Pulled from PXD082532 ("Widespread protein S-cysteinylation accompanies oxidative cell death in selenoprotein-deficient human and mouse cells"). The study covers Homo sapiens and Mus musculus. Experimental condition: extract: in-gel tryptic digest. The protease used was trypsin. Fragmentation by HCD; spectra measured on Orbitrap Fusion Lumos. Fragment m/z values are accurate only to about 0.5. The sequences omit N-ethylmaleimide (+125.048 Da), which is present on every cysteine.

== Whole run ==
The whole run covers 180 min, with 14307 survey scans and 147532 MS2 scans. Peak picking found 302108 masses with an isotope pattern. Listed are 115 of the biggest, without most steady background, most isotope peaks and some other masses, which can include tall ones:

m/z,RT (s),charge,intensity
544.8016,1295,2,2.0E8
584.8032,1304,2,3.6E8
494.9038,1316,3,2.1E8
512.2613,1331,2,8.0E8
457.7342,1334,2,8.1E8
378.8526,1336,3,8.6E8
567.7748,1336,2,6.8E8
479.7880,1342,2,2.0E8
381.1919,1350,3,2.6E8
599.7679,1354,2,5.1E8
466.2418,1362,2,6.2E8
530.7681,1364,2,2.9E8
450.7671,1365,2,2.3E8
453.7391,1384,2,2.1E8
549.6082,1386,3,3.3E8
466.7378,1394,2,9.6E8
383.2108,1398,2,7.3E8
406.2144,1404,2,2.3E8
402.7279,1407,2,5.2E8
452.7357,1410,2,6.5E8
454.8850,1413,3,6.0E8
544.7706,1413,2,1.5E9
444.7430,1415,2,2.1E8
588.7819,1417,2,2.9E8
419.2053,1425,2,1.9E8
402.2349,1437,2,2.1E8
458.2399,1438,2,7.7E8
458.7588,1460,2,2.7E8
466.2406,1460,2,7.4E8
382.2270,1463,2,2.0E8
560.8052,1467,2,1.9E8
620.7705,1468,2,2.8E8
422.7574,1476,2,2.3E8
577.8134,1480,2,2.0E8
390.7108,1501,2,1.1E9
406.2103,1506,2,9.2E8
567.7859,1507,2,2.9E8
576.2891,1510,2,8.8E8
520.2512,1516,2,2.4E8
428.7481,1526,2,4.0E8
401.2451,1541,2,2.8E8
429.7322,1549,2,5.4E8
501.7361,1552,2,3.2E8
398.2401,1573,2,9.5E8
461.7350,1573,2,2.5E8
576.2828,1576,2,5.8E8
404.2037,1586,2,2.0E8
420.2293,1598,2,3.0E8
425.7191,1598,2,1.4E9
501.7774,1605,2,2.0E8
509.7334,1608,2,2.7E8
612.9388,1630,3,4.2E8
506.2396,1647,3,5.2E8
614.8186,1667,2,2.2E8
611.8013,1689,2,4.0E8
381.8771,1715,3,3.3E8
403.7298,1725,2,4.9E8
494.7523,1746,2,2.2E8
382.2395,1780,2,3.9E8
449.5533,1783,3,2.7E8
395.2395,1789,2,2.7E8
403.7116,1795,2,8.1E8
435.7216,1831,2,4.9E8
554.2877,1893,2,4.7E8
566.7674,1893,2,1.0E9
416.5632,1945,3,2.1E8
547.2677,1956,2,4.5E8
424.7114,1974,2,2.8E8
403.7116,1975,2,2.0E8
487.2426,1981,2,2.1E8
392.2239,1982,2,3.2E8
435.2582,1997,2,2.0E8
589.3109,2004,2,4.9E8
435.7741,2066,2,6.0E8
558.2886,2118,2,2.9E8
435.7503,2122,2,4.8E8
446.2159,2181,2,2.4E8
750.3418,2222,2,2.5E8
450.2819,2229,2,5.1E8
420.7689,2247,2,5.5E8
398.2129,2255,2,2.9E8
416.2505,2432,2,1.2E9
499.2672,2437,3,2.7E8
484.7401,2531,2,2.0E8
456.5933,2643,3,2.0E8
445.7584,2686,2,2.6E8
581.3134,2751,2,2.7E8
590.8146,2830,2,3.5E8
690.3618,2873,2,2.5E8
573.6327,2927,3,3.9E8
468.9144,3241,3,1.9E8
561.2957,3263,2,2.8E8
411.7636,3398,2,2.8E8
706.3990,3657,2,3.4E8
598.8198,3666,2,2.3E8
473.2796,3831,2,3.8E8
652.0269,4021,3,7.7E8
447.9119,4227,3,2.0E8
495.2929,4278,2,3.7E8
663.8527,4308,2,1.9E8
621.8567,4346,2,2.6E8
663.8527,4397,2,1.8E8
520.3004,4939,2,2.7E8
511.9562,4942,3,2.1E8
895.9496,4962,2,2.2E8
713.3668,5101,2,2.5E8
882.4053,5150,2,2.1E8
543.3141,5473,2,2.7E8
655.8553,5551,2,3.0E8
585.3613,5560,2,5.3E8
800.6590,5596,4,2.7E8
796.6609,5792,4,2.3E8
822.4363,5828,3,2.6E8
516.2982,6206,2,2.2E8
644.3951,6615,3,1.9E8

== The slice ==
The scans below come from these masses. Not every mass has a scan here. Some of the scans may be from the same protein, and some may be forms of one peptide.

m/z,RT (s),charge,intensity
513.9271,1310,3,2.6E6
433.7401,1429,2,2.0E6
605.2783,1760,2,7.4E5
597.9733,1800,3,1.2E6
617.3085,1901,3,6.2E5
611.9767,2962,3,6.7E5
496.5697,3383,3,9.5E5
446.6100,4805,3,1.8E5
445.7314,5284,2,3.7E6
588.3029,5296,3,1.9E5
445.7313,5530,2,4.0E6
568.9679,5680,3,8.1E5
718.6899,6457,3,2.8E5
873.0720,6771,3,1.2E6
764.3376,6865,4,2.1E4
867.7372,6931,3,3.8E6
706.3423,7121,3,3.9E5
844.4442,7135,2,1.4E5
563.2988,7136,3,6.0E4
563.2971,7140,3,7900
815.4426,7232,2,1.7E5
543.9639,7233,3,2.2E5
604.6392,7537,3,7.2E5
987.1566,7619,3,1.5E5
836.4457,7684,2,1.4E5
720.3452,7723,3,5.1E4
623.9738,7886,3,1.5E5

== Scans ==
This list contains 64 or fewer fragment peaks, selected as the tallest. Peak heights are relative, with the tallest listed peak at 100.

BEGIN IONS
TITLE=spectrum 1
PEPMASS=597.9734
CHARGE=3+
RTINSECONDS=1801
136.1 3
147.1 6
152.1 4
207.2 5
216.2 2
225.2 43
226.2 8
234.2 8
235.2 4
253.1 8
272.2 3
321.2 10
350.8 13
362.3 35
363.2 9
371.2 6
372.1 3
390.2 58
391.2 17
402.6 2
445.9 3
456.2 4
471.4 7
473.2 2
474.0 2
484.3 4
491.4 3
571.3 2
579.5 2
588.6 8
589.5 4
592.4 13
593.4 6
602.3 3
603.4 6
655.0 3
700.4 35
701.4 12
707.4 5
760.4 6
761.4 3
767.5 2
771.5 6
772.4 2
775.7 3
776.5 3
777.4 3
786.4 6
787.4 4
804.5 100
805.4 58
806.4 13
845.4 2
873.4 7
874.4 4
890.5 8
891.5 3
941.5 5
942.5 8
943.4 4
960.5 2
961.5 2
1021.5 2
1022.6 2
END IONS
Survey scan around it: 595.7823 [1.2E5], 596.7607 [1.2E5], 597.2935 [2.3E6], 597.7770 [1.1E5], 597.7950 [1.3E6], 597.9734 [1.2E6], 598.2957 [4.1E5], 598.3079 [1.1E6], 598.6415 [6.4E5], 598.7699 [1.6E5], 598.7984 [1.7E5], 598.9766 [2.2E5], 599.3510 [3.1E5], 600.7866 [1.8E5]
Plausible peptides:
1. LKEIYENMAPGENKR (near certain)
From: 26S proteasome non-ATPase regulatory subunit 2 (PSMD2, Q13200, Homo sapiens)
Marked peaks: b2-NH3 225.2 | y6 700.4 | p-H2O+++ 592.4 | y6++ 350.8 | y6 isotope 701.4 | b7 890.5 | y5 603.4 | y7 771.5 | b3 371.2 | b4 484.3 | b6 776.5 | y11++ 655.0 | b7 isotope 891.5 | immonium Y 136.1 | b7++ 445.9 | y7 isotope 772.4 | b8 1021.5

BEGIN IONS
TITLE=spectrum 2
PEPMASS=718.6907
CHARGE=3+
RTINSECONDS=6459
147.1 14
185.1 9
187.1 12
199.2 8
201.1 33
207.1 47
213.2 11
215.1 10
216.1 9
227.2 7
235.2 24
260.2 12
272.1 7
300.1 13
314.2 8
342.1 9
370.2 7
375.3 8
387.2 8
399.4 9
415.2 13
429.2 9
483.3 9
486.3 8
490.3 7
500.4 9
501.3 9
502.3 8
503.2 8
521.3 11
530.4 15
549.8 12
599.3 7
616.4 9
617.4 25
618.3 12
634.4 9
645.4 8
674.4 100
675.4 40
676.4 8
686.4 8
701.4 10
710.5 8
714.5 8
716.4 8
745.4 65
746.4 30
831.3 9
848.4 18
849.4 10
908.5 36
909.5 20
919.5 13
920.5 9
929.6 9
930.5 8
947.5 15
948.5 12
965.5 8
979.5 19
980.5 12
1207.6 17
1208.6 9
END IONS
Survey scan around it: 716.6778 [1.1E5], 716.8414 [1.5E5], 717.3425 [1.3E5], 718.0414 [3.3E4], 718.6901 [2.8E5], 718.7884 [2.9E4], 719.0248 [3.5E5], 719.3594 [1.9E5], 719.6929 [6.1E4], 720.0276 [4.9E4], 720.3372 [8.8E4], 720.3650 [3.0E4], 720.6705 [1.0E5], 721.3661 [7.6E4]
Plausible peptides:
1. SFANTLVDVCAYAGSGNVLK (near certain)
From: 26S proteasome non-ATPase regulatory subunit 2 (PSMD2, Q13200, Homo sapiens)
Marked peaks: y7 674.4 | y8 745.4 | a2 207.1 | y7 isotope 675.4 | y9 908.5 | y8 isotope 746.4 | y6 617.4 | b2 235.2 | y9 isotope 909.5 | y10 979.5 | b8 848.4 | y11 1207.6 | b9 947.5 | y5 530.4 | y1 147.1 | a9 919.5 | y10 isotope 980.5 | y6 isotope 618.3 | y2 260.2 | b5 521.3 | b8 isotope 849.4 | y11 isotope 1208.6 | b6 634.4 | b6-H2O 616.4 | b5-H2O 503.2 | b7-NH3 716.4 | y10++ 490.3 | y6-H2O 599.3

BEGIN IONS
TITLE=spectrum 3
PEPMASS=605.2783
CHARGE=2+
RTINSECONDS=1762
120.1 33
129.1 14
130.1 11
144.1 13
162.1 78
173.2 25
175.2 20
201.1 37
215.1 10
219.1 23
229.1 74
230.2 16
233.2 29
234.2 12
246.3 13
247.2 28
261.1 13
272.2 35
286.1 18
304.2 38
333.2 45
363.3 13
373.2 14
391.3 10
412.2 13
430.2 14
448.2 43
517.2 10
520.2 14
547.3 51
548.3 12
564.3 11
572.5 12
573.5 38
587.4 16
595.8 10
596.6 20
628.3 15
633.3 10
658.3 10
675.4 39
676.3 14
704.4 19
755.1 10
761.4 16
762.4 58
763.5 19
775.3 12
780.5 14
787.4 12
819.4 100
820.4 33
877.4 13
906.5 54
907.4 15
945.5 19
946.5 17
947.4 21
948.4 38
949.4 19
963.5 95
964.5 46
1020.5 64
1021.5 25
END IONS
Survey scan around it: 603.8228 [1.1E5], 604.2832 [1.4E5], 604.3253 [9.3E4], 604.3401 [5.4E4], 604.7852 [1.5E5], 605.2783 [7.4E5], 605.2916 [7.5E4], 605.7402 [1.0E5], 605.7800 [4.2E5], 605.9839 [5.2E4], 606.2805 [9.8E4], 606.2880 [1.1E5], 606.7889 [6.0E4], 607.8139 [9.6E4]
Plausible peptides:
1. [Acetyl]-FGGSGSQVDSAR (very likely)
From: 26S proteasome non-ATPase regulatory subunit 2 (PSMD2, Q13200, Homo sapiens)
Marked peaks: y8 819.4 | y10 963.5 | a1 162.1 | b2-H2O 229.1 | y11 1020.5 | y7 762.4 | y9 906.5 | y5 547.3 | y3 333.2 | y4 or b5 448.2 | y6 675.4 | b3 304.2 | y8 isotope 820.4 | immonium F 120.1 | b2 247.2 | y11 isotope 1021.5 | a2 219.1 | b10-NH3 947.4 | y1 175.2 | y7 isotope 763.5 | y10-H2O 945.5 | b3-H2O 286.1 | y9 isotope 907.4 | b4-H2O 373.2 | y6 isotope 676.3 | b5-H2O or y4-H2O 430.2 | y2 246.3 | b9 877.4 | y5 isotope 548.3 | b4 391.3 | b6-H2O 517.2

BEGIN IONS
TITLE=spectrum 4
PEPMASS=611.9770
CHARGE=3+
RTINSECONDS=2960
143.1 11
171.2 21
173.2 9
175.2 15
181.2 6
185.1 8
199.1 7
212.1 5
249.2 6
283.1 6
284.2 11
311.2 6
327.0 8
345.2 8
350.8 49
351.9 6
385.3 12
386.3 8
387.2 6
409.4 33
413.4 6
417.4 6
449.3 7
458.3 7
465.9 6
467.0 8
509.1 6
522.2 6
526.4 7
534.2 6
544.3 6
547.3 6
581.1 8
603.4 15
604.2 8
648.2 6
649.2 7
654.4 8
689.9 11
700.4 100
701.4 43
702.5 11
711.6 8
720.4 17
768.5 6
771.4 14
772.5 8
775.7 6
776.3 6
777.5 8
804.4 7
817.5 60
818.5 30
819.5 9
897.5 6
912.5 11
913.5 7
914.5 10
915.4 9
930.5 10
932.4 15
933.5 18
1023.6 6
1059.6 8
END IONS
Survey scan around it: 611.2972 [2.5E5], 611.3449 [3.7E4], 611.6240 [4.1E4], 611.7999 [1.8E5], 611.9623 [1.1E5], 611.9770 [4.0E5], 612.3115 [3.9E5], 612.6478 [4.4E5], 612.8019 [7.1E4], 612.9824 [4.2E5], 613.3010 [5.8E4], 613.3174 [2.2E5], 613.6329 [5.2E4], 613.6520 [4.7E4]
Compared with scan 1, the neutral mass is about 42.01 Da heavier. The peaks in common include scan 1's y5, y6, y6++ and y7. Moved by the same mass: scan 1's b3 to 413.4, b4 to 526.4, b7 to 932.4.
Plausible peptides:
1. [Acetyl]-LKEIYENMAPGENKR (very likely)
From: 26S proteasome non-ATPase regulatory subunit 2 (PSMD2, Q13200, Homo sapiens)
Marked peaks: y6 700.4 | y6++ 350.8 | y6 isotope 701.4 | b7 932.4 | y5 603.4 | y1 175.2 | y7 771.4 | a3 385.3 | b2 284.2 | b7-H2O 914.5 | y7 isotope 772.5 | y12++ 711.6 | y5 isotope 604.2 | b5++ 345.2 | b4 526.4 | b3 413.4 | y3 417.4

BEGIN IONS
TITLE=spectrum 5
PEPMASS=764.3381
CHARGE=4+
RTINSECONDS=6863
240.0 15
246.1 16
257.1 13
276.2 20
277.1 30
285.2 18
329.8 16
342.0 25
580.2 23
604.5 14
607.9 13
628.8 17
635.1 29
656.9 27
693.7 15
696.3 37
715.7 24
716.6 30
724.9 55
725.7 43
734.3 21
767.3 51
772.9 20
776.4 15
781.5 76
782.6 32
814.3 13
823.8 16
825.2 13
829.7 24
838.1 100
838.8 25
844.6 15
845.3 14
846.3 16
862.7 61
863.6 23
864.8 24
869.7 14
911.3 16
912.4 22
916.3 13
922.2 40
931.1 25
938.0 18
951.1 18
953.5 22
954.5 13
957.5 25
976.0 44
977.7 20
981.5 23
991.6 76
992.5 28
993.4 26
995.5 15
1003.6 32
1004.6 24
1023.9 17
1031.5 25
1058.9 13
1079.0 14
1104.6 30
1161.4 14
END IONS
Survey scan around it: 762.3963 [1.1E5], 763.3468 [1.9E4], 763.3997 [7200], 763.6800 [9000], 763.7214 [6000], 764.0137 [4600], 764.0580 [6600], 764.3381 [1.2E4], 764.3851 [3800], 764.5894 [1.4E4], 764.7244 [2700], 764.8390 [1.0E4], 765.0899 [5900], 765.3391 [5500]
Plausible peptides:
1. NMAHNAEHEACDLLM[Oxidation]EIEQVDMLEK (near certain)
From: 26S proteasome non-ATPase regulatory subunit 2 (PSMD2, Q13200, Homo sapiens)
Marked peaks: b14++ 838.1 | y8 991.6 | b13++ 781.5 | y7 862.7 | b12++ 724.9 | y9 1104.6 | y8 isotope 992.5 | y7 isotope 863.6 | y6 734.3 | y2 276.2 | b2 246.1 | b15++ 911.3 | b19++ 1161.4

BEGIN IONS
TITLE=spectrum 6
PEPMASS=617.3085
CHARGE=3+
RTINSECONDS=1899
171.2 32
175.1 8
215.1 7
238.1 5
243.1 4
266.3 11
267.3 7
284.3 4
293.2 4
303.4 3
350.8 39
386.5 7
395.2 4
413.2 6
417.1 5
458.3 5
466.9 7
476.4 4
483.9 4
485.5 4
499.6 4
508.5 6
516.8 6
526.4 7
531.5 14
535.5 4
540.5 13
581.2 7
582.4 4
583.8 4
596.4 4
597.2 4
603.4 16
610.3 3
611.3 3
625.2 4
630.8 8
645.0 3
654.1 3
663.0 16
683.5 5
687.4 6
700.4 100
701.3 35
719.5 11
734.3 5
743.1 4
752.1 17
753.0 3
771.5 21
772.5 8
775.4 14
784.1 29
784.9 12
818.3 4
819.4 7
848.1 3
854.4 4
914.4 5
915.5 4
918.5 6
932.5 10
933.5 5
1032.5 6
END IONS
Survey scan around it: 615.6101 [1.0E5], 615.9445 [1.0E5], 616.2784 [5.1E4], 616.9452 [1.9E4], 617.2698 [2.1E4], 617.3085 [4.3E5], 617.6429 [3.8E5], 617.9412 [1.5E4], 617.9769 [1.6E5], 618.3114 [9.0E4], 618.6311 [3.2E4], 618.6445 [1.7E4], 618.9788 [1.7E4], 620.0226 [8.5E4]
Compared with scan 4, this peptide measures about 15.99 Da heavier. The peaks in common include scan 4's b3, b4, b7, y1, y5, y6, y6++ and y7. Moved by the same mass, divided by the ion's charge: scan 4's y12++ to 719.5.
Plausible peptides:
1. [Acetyl]-LKEIYENM[Oxidation]APGENKR (very likely)
From: 26S proteasome non-ATPase regulatory subunit 2 (PSMD2, Q13200, Homo sapiens)
Marked peaks: y6 700.4 | y6++ 350.8 | y6 isotope 701.3 | y13++ 784.1 | y7 771.5 | y11++ 663.0 | y5 603.4 | b8-H2O++ 531.5 | b8++ 540.5 | b2-H2O 266.3 | y12++ 719.5 | b7 932.5 | y7 isotope 772.5 | y1 175.1 | b7++ 466.9 | b4 526.4 | y9++ 516.8 | b3 413.2 | y9 1032.5 | y8 918.5 | b7 isotope 933.5 | b2 284.3 | y14++ 848.1

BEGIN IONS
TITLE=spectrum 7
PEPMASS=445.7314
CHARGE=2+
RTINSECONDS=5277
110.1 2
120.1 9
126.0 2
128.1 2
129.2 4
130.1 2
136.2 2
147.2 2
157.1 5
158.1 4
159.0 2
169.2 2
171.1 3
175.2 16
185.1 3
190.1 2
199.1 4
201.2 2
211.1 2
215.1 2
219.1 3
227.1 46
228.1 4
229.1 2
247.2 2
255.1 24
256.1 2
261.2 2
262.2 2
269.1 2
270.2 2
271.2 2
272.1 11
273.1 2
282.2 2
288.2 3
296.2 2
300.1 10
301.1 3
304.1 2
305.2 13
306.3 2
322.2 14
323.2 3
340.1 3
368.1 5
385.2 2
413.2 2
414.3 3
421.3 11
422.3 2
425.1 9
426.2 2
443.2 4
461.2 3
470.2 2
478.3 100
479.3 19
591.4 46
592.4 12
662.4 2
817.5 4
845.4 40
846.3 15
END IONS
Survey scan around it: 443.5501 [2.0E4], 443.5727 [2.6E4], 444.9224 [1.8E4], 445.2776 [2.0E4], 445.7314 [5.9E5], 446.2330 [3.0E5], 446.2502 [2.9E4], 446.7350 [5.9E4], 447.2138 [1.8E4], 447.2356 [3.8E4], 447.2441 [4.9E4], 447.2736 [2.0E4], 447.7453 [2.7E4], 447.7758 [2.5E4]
Plausible peptides:
1. CALGVFR (near certain)
From: 26S proteasome non-ATPase regulatory subunit 2 (PSMD2, Q13200, Homo sapiens)
Marked peaks: y4 478.3 | y5 591.4 | y4 isotope 479.3 | y1 175.2 | y2 322.2 | y2-NH3 305.2 | y5 isotope 592.4 | y3 421.3 | a2 272.1 | b2 300.1 | immonium F 120.1 | y1-H2O 157.1 | y4-NH3 461.2 | b3 413.2 | a1 201.2 | y3 isotope 422.3 | b4 470.2

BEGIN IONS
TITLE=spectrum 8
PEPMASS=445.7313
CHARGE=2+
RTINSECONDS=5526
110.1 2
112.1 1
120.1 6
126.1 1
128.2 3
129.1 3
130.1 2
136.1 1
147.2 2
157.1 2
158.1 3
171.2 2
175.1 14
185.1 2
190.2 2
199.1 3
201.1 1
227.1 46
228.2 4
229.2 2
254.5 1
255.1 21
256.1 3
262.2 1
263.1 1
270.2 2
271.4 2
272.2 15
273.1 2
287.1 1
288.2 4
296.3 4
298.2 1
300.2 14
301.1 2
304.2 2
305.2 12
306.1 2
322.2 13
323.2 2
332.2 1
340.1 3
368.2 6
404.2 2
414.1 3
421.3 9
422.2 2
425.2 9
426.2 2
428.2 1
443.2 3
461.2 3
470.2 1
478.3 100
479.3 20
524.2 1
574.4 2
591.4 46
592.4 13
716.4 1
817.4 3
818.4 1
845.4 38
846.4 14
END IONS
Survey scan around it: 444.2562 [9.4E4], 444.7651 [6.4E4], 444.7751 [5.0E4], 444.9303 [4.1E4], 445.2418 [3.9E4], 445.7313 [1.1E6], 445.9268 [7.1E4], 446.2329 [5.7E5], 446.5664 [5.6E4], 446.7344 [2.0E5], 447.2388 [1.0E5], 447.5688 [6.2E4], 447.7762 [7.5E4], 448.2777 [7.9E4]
Same precursor as scan 7, but 4 min later. Shared peaks include that scan's b2, y1, y2, y3, y4 and y5.
Plausible peptides:
1. CALGVFR (near certain)
From: 26S proteasome non-ATPase regulatory subunit 2 (PSMD2, Q13200, Homo sapiens)
Marked peaks: y4 478.3 | y5 591.4 | y4 isotope 479.3 | a2 272.2 | y1 175.1 | b2 300.2 | y2 322.2 | y5 isotope 592.4 | y2-NH3 305.2 | y3 421.3 | immonium F 120.1 | y5++ 296.3 | y1-NH3 158.1 | y4-NH3 461.2 | y1-H2O 157.1 | y3 isotope 422.2

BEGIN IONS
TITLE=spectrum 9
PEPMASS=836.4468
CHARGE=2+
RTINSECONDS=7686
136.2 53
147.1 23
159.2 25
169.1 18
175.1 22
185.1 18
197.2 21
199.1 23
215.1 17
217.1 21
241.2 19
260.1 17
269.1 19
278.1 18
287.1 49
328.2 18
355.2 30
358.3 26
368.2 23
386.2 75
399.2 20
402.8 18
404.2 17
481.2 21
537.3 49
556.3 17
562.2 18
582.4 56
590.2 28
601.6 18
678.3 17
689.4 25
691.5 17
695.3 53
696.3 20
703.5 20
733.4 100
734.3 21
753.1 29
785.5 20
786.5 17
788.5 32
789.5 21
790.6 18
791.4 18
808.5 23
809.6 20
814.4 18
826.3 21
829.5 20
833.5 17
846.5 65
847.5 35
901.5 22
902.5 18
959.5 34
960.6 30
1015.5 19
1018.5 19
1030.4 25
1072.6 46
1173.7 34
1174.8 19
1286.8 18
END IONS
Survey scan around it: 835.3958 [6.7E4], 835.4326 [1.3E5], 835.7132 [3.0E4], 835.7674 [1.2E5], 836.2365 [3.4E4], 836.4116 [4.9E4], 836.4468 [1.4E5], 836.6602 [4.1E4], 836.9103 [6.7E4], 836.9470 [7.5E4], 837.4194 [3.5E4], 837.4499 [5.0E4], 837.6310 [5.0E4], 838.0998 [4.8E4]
Plausible peptides:
1. [Acetyl]-EDVLTLLLPVMGDSK (likely)
From: 26S proteasome non-ATPase regulatory subunit 2 (PSMD2, Q13200, Homo sapiens), if the peptide is right
Marked peaks: y7 733.4 | b3 386.2 | y8 846.5 | b5-H2O 582.4 | b6-H2O 695.3 | b2 287.1 | y5 537.3 | y10 1072.6 | y8 isotope 847.5 | y9 959.5 | y11 1173.7 | a3 or y7-H2O++ 358.3 | b3-H2O 368.2 | b7-H2O 808.5 | y1 147.1 | b4-H2O 481.2 | y7 isotope 734.3 | b6-H2O isotope 696.3 | y11 isotope 1174.8 | b2-H2O 269.1 | y12 1286.8

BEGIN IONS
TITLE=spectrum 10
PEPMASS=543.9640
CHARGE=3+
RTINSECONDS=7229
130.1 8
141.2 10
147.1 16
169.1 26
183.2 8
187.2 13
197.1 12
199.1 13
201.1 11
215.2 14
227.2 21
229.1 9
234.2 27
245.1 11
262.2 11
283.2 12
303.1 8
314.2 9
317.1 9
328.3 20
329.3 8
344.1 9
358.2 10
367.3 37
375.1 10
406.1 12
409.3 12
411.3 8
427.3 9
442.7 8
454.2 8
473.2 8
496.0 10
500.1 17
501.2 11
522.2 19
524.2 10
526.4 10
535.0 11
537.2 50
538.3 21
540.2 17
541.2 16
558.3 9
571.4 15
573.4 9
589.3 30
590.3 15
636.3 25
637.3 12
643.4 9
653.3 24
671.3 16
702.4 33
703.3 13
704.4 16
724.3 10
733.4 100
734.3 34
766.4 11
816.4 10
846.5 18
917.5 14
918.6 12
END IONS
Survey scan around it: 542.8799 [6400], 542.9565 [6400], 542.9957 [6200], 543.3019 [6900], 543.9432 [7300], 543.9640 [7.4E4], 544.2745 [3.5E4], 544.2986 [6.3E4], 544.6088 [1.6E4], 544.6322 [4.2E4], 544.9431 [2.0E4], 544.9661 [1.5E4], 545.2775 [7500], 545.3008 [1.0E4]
Plausible peptides:
1. EDVLTLLLPVMGDSK (near certain)
From: 26S proteasome non-ATPase regulatory subunit 2 (PSMD2, Q13200, Homo sapiens)
Marked peaks: y7 733.4 | y5 537.2 | y7++ 367.3 | y7 isotope 734.3 | y2 234.2 | y6 636.3 | y5 isotope 538.3 | y8 846.5 | b6 671.3 | y1 147.1 | y4 406.1 | y6 isotope 637.3 | b7-H2O 766.4 | b2 245.1 | b5 558.3 | b3 344.1 | y1-NH3 130.1

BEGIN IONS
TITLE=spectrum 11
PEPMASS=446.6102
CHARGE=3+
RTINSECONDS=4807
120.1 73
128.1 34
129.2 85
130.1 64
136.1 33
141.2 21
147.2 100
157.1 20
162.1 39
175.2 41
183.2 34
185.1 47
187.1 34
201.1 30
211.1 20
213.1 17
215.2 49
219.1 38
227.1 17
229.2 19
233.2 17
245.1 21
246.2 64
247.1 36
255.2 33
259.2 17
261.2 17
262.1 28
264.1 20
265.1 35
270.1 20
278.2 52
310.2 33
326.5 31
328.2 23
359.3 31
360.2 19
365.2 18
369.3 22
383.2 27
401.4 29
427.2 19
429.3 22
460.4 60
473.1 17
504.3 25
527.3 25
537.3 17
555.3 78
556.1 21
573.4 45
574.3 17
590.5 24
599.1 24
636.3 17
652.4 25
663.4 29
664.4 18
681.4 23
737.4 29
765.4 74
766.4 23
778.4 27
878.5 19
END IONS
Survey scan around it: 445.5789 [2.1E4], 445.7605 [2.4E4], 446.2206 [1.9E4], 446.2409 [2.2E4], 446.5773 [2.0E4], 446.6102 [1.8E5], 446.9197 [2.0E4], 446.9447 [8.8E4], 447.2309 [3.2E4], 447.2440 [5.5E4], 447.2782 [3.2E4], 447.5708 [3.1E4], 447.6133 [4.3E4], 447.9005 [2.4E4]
Plausible peptides:
1. [Acetyl]-VQREPLLTLVK (very likely)
From: 26S proteasome non-ATPase regulatory subunit 2 (PSMD2, Q13200, Homo sapiens)
Marked peaks: y1 147.2 | b4 555.3 | b6 765.4 | y2 246.2 | y4 460.4 | b4++ or y5-H2O++ 278.2 | y5 573.4 | y3 359.3 | b5++ 326.5 | b6++ or y7-H2O++ 383.2 | b5 652.4 | y10++ 599.1 | b6 isotope 766.4 | b4 isotope 556.1 | b2 270.1 | y2-NH3 229.2 | b7 878.5 | y5 isotope 574.3 | b4-H2O 537.3

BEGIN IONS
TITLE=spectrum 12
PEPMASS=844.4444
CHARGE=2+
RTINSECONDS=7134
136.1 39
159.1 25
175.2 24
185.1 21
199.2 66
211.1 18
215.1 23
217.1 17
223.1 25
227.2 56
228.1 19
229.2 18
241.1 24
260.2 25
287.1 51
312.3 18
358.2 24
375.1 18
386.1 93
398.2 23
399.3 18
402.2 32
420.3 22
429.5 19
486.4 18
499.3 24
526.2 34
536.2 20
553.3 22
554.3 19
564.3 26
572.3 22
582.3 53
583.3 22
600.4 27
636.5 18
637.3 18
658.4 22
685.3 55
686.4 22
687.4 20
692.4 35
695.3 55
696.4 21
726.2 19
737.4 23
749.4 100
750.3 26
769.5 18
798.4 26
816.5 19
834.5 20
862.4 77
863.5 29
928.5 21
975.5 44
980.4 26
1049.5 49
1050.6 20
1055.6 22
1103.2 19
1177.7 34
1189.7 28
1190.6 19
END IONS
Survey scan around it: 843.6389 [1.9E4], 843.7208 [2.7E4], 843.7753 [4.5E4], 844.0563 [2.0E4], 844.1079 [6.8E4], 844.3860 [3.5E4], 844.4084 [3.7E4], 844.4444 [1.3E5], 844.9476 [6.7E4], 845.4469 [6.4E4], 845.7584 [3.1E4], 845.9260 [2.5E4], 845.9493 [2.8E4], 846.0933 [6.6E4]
Plausible peptides:
1. [Acetyl]-EDVLTLLLPVM[Oxidation]GDSK (very likely)
From: 26S proteasome non-ATPase regulatory subunit 2 (PSMD2, Q13200, Homo sapiens)
Marked peaks: y7 749.4 | b3 386.1 | y8 862.4 | b6-H2O 695.3 | b5-H2O 582.3 | b2 287.1 | y9 975.5 | y8 isotope 863.5 | y11 1189.7 | b5 600.4 | y7 isotope 750.3 | a3 358.2 | b4 499.3 | a5 572.3 | b5-H2O isotope 583.3 | y5 553.3 | b6-H2O isotope 696.4 | y5-NH3 536.2 | y11 isotope 1190.6 | y2-NH3 217.1

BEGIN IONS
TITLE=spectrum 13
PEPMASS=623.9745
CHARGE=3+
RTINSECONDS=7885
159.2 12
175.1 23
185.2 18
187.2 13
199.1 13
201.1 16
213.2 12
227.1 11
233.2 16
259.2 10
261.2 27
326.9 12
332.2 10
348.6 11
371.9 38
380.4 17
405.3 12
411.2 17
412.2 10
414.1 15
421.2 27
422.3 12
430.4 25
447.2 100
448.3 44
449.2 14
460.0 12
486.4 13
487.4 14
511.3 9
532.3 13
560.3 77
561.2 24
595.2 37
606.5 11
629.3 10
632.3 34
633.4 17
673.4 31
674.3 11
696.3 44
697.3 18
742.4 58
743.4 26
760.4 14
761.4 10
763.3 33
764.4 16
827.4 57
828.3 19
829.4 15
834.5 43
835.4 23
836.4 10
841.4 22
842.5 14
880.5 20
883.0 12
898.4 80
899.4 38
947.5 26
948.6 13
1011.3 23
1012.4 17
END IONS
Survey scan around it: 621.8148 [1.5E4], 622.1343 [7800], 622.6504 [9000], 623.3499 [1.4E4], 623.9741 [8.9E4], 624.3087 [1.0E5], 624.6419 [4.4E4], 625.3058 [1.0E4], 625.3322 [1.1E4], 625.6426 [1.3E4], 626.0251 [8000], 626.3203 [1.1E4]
Plausible peptides:
1. [Acetyl]-FAADIISVLAMTM[Oxidation]SGER (likely)
From: 26S proteasome non-ATPase regulatory subunit 2 (PSMD2, Q13200, Homo sapiens), if the peptide is right
Marked peaks: b4 447.2 | y8 898.4 | b5 560.3 | b7-H2O 742.4 | y7 827.4 | y6 696.3 | y4 448.3 | y8 isotope 899.4 | y5 595.2 | b6 673.4 | b8-H2O++ 421.2 | b2 261.2 | b7-H2O isotope 743.4 | b8++ 430.4 | b5 isotope 561.2 | y1 175.1 | b8-H2O or y16++ 841.4 | y7 isotope 828.3 | y6 isotope 697.3 | a2 233.2 | y7++ 414.1 | y4 isotope 449.2 | b7 760.4 | a5 532.3 | b6 isotope 674.3 | b3 332.2 | b12-H2O++ 629.3

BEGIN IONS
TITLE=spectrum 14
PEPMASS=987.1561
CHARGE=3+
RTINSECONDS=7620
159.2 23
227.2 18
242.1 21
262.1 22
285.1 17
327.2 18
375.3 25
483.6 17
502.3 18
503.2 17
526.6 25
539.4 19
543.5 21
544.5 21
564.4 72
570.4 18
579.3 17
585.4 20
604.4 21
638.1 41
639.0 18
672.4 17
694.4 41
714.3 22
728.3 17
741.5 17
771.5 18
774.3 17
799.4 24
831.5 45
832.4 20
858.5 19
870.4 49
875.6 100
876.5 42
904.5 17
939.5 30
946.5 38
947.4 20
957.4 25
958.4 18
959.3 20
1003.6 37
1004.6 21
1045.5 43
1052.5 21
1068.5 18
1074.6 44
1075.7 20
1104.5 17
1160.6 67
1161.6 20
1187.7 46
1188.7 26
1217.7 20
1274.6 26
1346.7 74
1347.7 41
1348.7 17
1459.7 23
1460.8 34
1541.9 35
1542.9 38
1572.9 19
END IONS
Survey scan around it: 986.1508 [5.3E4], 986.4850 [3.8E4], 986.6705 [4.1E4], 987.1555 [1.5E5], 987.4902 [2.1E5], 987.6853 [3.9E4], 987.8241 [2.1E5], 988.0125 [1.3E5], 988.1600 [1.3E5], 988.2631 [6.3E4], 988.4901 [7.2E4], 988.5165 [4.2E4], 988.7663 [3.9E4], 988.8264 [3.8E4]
Plausible peptides:
1. DHGM[Oxidation]LSAAASLGM[Oxidation]ILLWDVDGGLTQIDK (near certain)
From: 26S proteasome non-ATPase regulatory subunit 2 (PSMD2, Q13200, Homo sapiens)
Marked peaks: y12 1346.7 | b12++ 564.4 | y11 1160.6 | b9 870.4 | y8 831.5 | y10 or y19++ 1045.5 | b13++ 638.1 | b14++ 694.4 | y12 isotope 1347.7 | y9 946.5 | b10-H2O 939.5 | b13 1274.6 | b10 957.4 | y3 375.3 | b8 799.4 | immonium W 159.2 | y13 1459.7 | y2 262.1 | y5 604.4 | b11-H2O 1052.5 | y11 isotope 1161.6 | y9 isotope 947.4 | y8 isotope 832.4 | y14 1572.9 | b10 isotope 958.4 | b5 570.4 | b7 728.3

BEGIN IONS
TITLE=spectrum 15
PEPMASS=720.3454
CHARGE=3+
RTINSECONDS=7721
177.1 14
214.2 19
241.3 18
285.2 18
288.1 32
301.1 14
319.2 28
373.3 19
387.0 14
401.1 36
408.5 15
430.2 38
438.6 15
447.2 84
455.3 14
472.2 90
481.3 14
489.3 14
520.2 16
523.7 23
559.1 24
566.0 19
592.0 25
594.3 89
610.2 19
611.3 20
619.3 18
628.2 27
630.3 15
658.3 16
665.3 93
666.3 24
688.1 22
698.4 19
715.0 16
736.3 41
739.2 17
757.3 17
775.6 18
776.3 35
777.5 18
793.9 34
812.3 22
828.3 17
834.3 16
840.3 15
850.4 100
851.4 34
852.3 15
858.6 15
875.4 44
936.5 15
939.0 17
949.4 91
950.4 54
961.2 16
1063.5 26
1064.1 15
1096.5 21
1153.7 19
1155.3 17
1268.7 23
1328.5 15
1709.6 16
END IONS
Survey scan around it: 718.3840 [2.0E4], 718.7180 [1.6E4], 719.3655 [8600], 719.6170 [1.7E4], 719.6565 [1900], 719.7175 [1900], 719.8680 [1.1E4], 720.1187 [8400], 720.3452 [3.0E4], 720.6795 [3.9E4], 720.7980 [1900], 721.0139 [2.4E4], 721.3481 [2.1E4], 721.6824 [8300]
Plausible peptides:
1. [Acetyl]-MNLASSFVNGFVNAAFGQDK (likely)
From: 26S proteasome non-ATPase regulatory subunit 2 (PSMD2, Q13200, Homo sapiens), if the peptide is right
Marked peaks: y8 850.4 | y6 665.3 | y9 949.4 | b4 472.2 | y5 594.3 | y4 447.2 | y9 isotope 950.4 | b8-NH3 875.4 | y7 736.3 | y4-NH3 430.2 | b3 401.1 | b7-NH3 776.3 | y8 isotope 851.4 | b2 288.1 | b6-H2O 628.2 | b10 1063.5 | y6 isotope 666.3 | b5 559.1 | y10 1096.5 | b7-NH3 isotope 777.5 | y14++ 757.3 | y18++ 936.5

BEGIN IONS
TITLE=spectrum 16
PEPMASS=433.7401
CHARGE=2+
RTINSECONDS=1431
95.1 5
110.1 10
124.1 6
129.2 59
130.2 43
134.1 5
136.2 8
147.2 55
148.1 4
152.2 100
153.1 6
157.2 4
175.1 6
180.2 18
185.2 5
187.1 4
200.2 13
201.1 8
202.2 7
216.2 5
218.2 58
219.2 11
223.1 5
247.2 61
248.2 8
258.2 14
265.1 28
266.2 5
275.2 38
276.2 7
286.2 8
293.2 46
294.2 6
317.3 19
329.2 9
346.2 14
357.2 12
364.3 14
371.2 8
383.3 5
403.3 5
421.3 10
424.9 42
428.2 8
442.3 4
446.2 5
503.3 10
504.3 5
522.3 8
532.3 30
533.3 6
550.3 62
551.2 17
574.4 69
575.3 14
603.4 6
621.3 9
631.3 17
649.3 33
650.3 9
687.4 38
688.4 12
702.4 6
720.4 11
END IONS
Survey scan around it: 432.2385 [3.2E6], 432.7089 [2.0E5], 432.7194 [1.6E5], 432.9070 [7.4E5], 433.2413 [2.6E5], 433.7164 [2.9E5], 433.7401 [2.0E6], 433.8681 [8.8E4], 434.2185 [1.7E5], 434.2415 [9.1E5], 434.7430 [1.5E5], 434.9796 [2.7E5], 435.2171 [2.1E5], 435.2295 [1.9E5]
Plausible peptides:
1. [Acetyl]-HLAGEVAK (very likely)
From: 26S proteasome non-ATPase regulatory subunit 2 (PSMD2, Q13200, Homo sapiens)
Marked peaks: a1 152.2 | y6 574.4 | b5 550.3 | y1-H2O 129.2 | y2 218.2 | y1 147.2 | b2 293.2 | p-H2O++ 424.9 | y7 687.4 | b2-H2O 275.2 | b6 649.3 | b5-H2O 532.3 | a2 265.1 | y3 317.3 | b1 180.2 | b6-H2O 631.3 | b5 isotope 551.2 | y6 isotope 575.3 | b3-H2O 346.2 | b3 364.3 | y2-H2O 200.2 | y7 isotope 688.4 | b7 720.4 | y5 503.3 | immonium H 110.1 | b4 421.3 | b6 isotope 650.3 | a5 522.3 | y4-H2O 428.2 | b7-H2O 702.4 | b5-H2O isotope 533.3 | b4-H2O 403.3 | y4 446.2

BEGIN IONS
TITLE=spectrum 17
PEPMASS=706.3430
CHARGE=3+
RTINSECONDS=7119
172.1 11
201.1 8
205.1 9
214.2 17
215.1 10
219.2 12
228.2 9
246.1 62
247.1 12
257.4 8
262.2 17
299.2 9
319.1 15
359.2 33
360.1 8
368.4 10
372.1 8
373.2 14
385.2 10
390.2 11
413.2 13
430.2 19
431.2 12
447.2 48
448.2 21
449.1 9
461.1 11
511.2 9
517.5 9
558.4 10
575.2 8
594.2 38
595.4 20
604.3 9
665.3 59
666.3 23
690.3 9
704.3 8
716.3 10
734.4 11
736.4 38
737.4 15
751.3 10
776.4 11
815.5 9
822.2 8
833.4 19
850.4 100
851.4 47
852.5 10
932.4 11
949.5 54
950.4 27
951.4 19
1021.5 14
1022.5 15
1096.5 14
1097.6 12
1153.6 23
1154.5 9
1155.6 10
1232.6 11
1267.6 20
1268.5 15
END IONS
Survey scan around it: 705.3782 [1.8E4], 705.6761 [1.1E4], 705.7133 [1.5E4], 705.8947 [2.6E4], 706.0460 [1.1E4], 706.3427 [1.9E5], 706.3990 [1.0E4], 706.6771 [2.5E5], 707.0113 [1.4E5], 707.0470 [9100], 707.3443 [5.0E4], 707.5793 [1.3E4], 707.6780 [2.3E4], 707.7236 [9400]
Plausible peptides:
1. MNLASSFVNGFVNAAFGQDK (near certain)
From: 26S proteasome non-ATPase regulatory subunit 2 (PSMD2, Q13200, Homo sapiens)
Marked peaks: y8 or b8 850.4 | b2 246.1 | y6 665.3 | y9 949.5 | y4 447.2 | y7 736.4 | y5 594.2 | b3 359.2 | y9 isotope 950.4 | y11 1153.6 | y6 isotope 666.3 | y12 or b12 1267.6 | y5 isotope 595.4 | b8-NH3 or y8-NH3 833.4 | b4 430.2 | y2 262.2 | y7 isotope 737.4 | y3-NH3 373.2 | y10 1096.5 | b10 1021.5 | b4-NH3 413.2 | y10 isotope 1097.6 | y9-NH3 932.4 | y3 390.2 | b7 751.3 | b6 604.3 | b10++ 511.2 | b2-H2O 228.2 | y11 isotope 1154.5 | b3 isotope 360.1

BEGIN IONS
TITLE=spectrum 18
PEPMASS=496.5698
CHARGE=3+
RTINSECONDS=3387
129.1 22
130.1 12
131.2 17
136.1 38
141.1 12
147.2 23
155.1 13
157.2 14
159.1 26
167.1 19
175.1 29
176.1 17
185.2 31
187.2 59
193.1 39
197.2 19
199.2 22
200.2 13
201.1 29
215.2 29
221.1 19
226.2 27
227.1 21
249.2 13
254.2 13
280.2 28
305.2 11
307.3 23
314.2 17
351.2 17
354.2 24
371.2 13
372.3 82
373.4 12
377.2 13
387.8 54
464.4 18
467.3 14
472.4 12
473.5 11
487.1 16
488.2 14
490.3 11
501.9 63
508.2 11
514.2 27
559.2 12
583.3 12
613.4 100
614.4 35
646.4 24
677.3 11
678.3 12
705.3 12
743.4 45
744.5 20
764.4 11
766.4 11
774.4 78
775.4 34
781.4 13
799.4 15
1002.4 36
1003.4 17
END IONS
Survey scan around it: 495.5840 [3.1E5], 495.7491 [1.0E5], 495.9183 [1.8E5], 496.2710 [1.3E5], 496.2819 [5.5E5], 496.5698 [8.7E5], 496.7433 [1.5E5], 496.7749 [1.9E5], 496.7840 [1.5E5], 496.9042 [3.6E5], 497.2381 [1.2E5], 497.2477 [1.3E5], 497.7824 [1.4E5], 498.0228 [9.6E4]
Plausible peptides:
1. GTLTLCPYHSDR (near certain)
From: 26S proteasome non-ATPase regulatory subunit 2 (PSMD2, Q13200, Homo sapiens)
Marked peaks: y6 774.4 | y7++ 501.9 | b4++ 187.2 | y6++ 387.8 | immonium Y 136.1 | y7 1002.4 | y6 isotope 775.4 | y1 175.1 | y4 514.2 | b2 159.1 | y7 isotope 1003.4 | a2 131.2 | y3 377.2 | b3-H2O 254.2 | y5 677.3

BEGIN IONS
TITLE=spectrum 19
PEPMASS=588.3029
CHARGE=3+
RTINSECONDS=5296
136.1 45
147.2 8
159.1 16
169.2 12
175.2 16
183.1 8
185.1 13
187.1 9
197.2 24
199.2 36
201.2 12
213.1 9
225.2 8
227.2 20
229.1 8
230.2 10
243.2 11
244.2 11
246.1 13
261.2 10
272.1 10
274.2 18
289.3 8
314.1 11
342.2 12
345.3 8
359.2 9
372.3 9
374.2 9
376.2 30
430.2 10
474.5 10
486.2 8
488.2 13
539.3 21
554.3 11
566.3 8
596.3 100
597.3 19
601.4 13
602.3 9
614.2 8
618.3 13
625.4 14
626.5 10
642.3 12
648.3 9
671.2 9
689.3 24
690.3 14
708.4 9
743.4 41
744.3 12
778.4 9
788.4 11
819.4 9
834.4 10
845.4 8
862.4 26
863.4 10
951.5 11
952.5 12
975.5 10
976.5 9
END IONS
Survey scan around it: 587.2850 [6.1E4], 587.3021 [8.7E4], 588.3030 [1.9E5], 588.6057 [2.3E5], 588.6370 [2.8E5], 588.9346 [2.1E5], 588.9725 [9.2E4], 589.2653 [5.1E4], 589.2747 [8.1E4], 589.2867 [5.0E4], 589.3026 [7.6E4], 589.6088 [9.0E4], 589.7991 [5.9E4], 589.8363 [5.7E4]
Plausible peptides:
1. [Acetyl]-SHYVLYGLVAAM[Oxidation]QPR (toss-up)
From: 26S proteasome non-ATPase regulatory subunit 2 (PSMD2, Q13200, Homo sapiens), if the peptide is right
Marked peaks: immonium Y 136.1 | b7 862.4 | y6 689.3 | y4++ 274.2 | y1 175.2 | y5 618.3 | b8++ 488.2 | b5 642.3 | y7 788.4 | b7 isotope 863.4 | b8 975.5 | y2 272.1 | b3 430.2 | y6++ 345.3

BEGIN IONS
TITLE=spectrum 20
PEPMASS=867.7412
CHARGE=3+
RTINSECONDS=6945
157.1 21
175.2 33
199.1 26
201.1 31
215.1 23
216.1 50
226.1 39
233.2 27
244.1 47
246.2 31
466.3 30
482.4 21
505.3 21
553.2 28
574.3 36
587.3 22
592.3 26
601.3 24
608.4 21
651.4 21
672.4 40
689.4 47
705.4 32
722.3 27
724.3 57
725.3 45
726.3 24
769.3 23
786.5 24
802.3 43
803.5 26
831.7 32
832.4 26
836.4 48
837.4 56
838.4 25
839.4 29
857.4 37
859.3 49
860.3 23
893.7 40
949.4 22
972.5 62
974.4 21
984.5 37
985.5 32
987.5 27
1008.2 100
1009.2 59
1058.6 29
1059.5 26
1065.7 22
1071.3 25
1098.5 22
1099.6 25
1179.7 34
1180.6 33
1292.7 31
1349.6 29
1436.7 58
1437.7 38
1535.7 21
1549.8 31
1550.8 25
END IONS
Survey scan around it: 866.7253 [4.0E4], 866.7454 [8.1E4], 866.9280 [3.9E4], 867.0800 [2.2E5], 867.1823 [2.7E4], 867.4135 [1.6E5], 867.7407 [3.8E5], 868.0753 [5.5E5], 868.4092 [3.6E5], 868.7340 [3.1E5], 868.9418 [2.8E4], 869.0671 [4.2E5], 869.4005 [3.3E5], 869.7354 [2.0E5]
Plausible peptides:
1. NECDPALALLSDYVLHNSNTMR (near certain)
From: 26S proteasome non-ATPase regulatory subunit 2 (PSMD2, Q13200, Homo sapiens)
Marked peaks: y18++ 1008.2 | y8 972.5 | y12 1436.7 | a2 216.1 | y7 859.3 | b2 244.1 | y18+++ 672.4 | b2-H2O 226.1 | y12 isotope 1437.7 | y20++ 1179.7 | y1 175.2 | y14++ 831.7 | y13 1549.8 | y11 1349.6 | y6 722.3 | y13 isotope 1550.8 | y7 isotope 860.3 | b4 587.3 | b19++ 1098.5 | y19++ 1065.7 | y5 608.4 | y1-H2O 157.1

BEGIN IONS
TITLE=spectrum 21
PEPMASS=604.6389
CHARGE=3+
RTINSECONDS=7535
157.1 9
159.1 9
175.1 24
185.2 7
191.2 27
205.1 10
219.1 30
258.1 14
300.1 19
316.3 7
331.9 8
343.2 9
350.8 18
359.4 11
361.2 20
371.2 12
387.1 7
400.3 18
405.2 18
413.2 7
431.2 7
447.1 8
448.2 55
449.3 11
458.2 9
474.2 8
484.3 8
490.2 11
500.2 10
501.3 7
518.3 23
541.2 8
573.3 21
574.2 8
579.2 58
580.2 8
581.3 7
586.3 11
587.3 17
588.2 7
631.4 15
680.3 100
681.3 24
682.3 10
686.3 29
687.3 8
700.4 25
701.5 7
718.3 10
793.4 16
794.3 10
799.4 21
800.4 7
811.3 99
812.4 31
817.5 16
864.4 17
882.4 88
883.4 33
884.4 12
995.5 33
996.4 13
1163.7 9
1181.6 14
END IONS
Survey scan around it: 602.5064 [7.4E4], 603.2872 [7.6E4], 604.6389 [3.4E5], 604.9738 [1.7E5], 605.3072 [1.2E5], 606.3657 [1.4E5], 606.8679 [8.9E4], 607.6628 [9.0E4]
Plausible peptides:
1. FAADIISVLAMTMSGER (near certain)
From: 26S proteasome non-ATPase regulatory subunit 2 (PSMD2, Q13200, Homo sapiens)
Marked peaks: y6 680.3 | y7 811.3 | y8 882.4 | y5 579.2 | y4 448.2 | y8 isotope 883.4 | y9 995.5 | y7 isotope 812.4 | b2 219.1 | a2 191.2 | b7-H2O 700.4 | y1 175.1 | y6 isotope 681.3 | b5 518.3 | b8-H2O 799.4 | y3 361.2 | b4 405.2 | b8-H2O++ 400.3 | b8 817.5 | y7-H2O 793.4 | b6 631.4 | y11 1181.6 | y9 isotope 996.4 | y4 isotope 449.3 | b7 718.3 | b5-H2O 500.2 | y1-H2O 157.1 | y3-H2O 343.2 | y5 isotope 580.2 | b8-H2O isotope 800.4 | b6++ 316.3 | b4-H2O 387.1 | b7-H2O isotope 701.5 | y4-NH3 431.2

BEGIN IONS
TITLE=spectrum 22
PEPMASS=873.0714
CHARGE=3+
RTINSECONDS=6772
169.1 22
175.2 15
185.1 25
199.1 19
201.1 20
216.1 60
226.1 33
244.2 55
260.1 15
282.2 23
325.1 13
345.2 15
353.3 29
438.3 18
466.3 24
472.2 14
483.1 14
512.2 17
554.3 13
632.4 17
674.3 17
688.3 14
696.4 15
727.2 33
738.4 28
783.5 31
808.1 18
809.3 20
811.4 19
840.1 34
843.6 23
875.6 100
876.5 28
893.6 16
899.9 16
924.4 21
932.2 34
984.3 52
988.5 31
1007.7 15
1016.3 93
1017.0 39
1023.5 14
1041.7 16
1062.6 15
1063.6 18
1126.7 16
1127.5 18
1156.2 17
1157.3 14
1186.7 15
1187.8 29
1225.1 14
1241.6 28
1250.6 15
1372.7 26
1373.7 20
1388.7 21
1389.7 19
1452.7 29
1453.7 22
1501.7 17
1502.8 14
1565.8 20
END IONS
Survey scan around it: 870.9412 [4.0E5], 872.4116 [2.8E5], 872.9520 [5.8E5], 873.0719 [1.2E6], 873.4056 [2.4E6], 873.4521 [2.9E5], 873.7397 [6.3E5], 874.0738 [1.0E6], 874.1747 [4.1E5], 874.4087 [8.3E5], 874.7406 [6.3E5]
Relative to scan 20, the neutral mass is about 15.99 Da heavier. Recurring here: scan 20's b2 and y1. Shifted by that mass, divided by the ion's charge: that scan's y6 to 738.4, y8 to 988.5, y12 to 1452.7, y13 to 1565.8, y14++ to 840.1.
Plausible peptides:
1. NECDPALALLSDYVLHNSNTM[Oxidation]R (near certain)
From: 26S proteasome non-ATPase regulatory subunit 2 (PSMD2, Q13200, Homo sapiens)
Marked peaks: y15++ 875.6 | y18++ 1016.3 | a2 216.1 | b2 244.2 | y14++ 840.1 | y16++ 932.2 | b2-H2O 226.1 | y12++ 727.2 | y8 988.5 | y13++ 783.5 | y20++ 1187.8 | y12 1452.7 | y6 738.4 | y12 isotope 1453.7 | y13 1565.8 | y7++ 438.3 | y1 175.2 | y10 1250.6 | b3 472.2

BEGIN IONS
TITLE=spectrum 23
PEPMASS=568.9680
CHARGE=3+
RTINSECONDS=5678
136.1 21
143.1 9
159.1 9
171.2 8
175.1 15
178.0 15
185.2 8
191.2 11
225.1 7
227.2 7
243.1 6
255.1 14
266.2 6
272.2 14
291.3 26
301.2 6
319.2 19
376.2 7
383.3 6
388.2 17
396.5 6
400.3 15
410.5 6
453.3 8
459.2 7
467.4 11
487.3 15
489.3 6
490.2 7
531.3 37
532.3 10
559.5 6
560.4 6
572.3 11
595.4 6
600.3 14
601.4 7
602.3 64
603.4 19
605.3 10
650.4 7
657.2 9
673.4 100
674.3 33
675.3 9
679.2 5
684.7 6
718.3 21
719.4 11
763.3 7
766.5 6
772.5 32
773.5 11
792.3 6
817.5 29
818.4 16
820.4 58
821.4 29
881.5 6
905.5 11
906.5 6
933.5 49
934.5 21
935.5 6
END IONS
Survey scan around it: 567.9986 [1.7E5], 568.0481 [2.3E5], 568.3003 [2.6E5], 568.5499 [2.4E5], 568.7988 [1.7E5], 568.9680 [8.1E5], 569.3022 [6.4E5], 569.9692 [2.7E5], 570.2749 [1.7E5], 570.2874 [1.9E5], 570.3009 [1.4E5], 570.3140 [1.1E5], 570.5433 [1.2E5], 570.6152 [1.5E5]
Plausible peptides:
1. SHYVLYGLVAAMQPR (near certain)
From: 26S proteasome non-ATPase regulatory subunit 2 (PSMD2, Q13200, Homo sapiens)
Marked peaks: y6 673.4 | y5 602.3 | b7 820.4 | b8 933.5 | y4 531.3 | y6 isotope 674.3 | y7 772.5 | b7 isotope 821.4 | b8 isotope 934.5 | immonium Y 136.1 | y5 isotope 603.4 | b3 388.2 | b4 487.3 | y3 400.3 | y1 175.1 | y2 272.2 | y2-NH3 255.1 | b5 600.3 | y7 isotope 773.5 | b8++ 467.4 | a5 572.3 | y4 isotope 532.3 | b6 763.3 | b2 225.1 | b5 isotope 601.4 | y4++ 266.2 | y3-NH3 383.3

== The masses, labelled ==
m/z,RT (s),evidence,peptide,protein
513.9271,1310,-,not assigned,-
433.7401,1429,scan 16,[Acetyl]-HLAGEVAK,PSMD2
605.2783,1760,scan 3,[Acetyl]-FGGSGSQVDSAR,PSMD2
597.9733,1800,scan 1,LKEIYENMAPGENKR,PSMD2
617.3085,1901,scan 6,[Acetyl]-LKEIYENM[Oxidation]APGENKR,PSMD2
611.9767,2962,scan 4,[Acetyl]-LKEIYENMAPGENKR,PSMD2
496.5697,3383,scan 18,GTLTLCPYHSDR,PSMD2
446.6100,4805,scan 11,[Acetyl]-VQREPLLTLVK,PSMD2
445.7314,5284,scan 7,CALGVFR,PSMD2
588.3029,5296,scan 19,[Acetyl]-SHYVLYGLVAAM[Oxidation]QPR (uncertain),"PSMD2, if the peptide is right"
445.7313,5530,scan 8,CALGVFR,PSMD2
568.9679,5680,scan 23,SHYVLYGLVAAMQPR,PSMD2
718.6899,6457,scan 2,SFANTLVDVCAYAGSGNVLK,PSMD2
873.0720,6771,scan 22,NECDPALALLSDYVLHNSNTM[Oxidation]R,PSMD2
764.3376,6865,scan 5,NMAHNAEHEACDLLM[Oxidation]EIEQVDMLEK,PSMD2
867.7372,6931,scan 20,NECDPALALLSDYVLHNSNTMR,PSMD2
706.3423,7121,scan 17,MNLASSFVNGFVNAAFGQDK,PSMD2
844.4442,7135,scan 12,[Acetyl]-EDVLTLLLPVM[Oxidation]GDSK,PSMD2
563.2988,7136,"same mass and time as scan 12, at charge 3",[Acetyl]-EDVLTLLLPVM[Oxidation]GDSK,PSMD2
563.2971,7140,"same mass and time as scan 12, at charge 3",[Acetyl]-EDVLTLLLPVM[Oxidation]GDSK,PSMD2
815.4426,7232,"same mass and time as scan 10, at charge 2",EDVLTLLLPVMGDSK,PSMD2
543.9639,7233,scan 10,EDVLTLLLPVMGDSK,PSMD2
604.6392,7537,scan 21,FAADIISVLAMTMSGER,PSMD2
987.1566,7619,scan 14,DHGM[Oxidation]LSAAASLGM[Oxidation]ILLWDVDGGLTQIDK,PSMD2
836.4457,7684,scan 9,[Acetyl]-EDVLTLLLPVMGDSK (uncertain),"PSMD2, if the peptide is right"
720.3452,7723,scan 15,[Acetyl]-MNLASSFVNGFVNAAFGQDK (uncertain),"PSMD2, if the peptide is right"
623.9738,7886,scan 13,[Acetyl]-FAADIISVLAMTM[Oxidation]SGER (uncertain),"PSMD2, if the peptide is right"

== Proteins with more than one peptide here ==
- Scans 1, 2, 3, 4, 5, 6, 7, 8, 10, 11, 12, 14, 16, 17, 18, 20, 21, 22 and 23: 14 peptides of 26S proteasome non-ATPase regulatory subunit 2 (PSMD2, Q13200, Homo sapiens). These scans cover residues 106-137, 161-168, 179-189, 195-219, 251-257, 358-389, 404-431, 457-478, 495-509, 589-608, 774-785 and 814-828 of its 908 residues. Scans 9, 13, 15 and 19 may belong here too.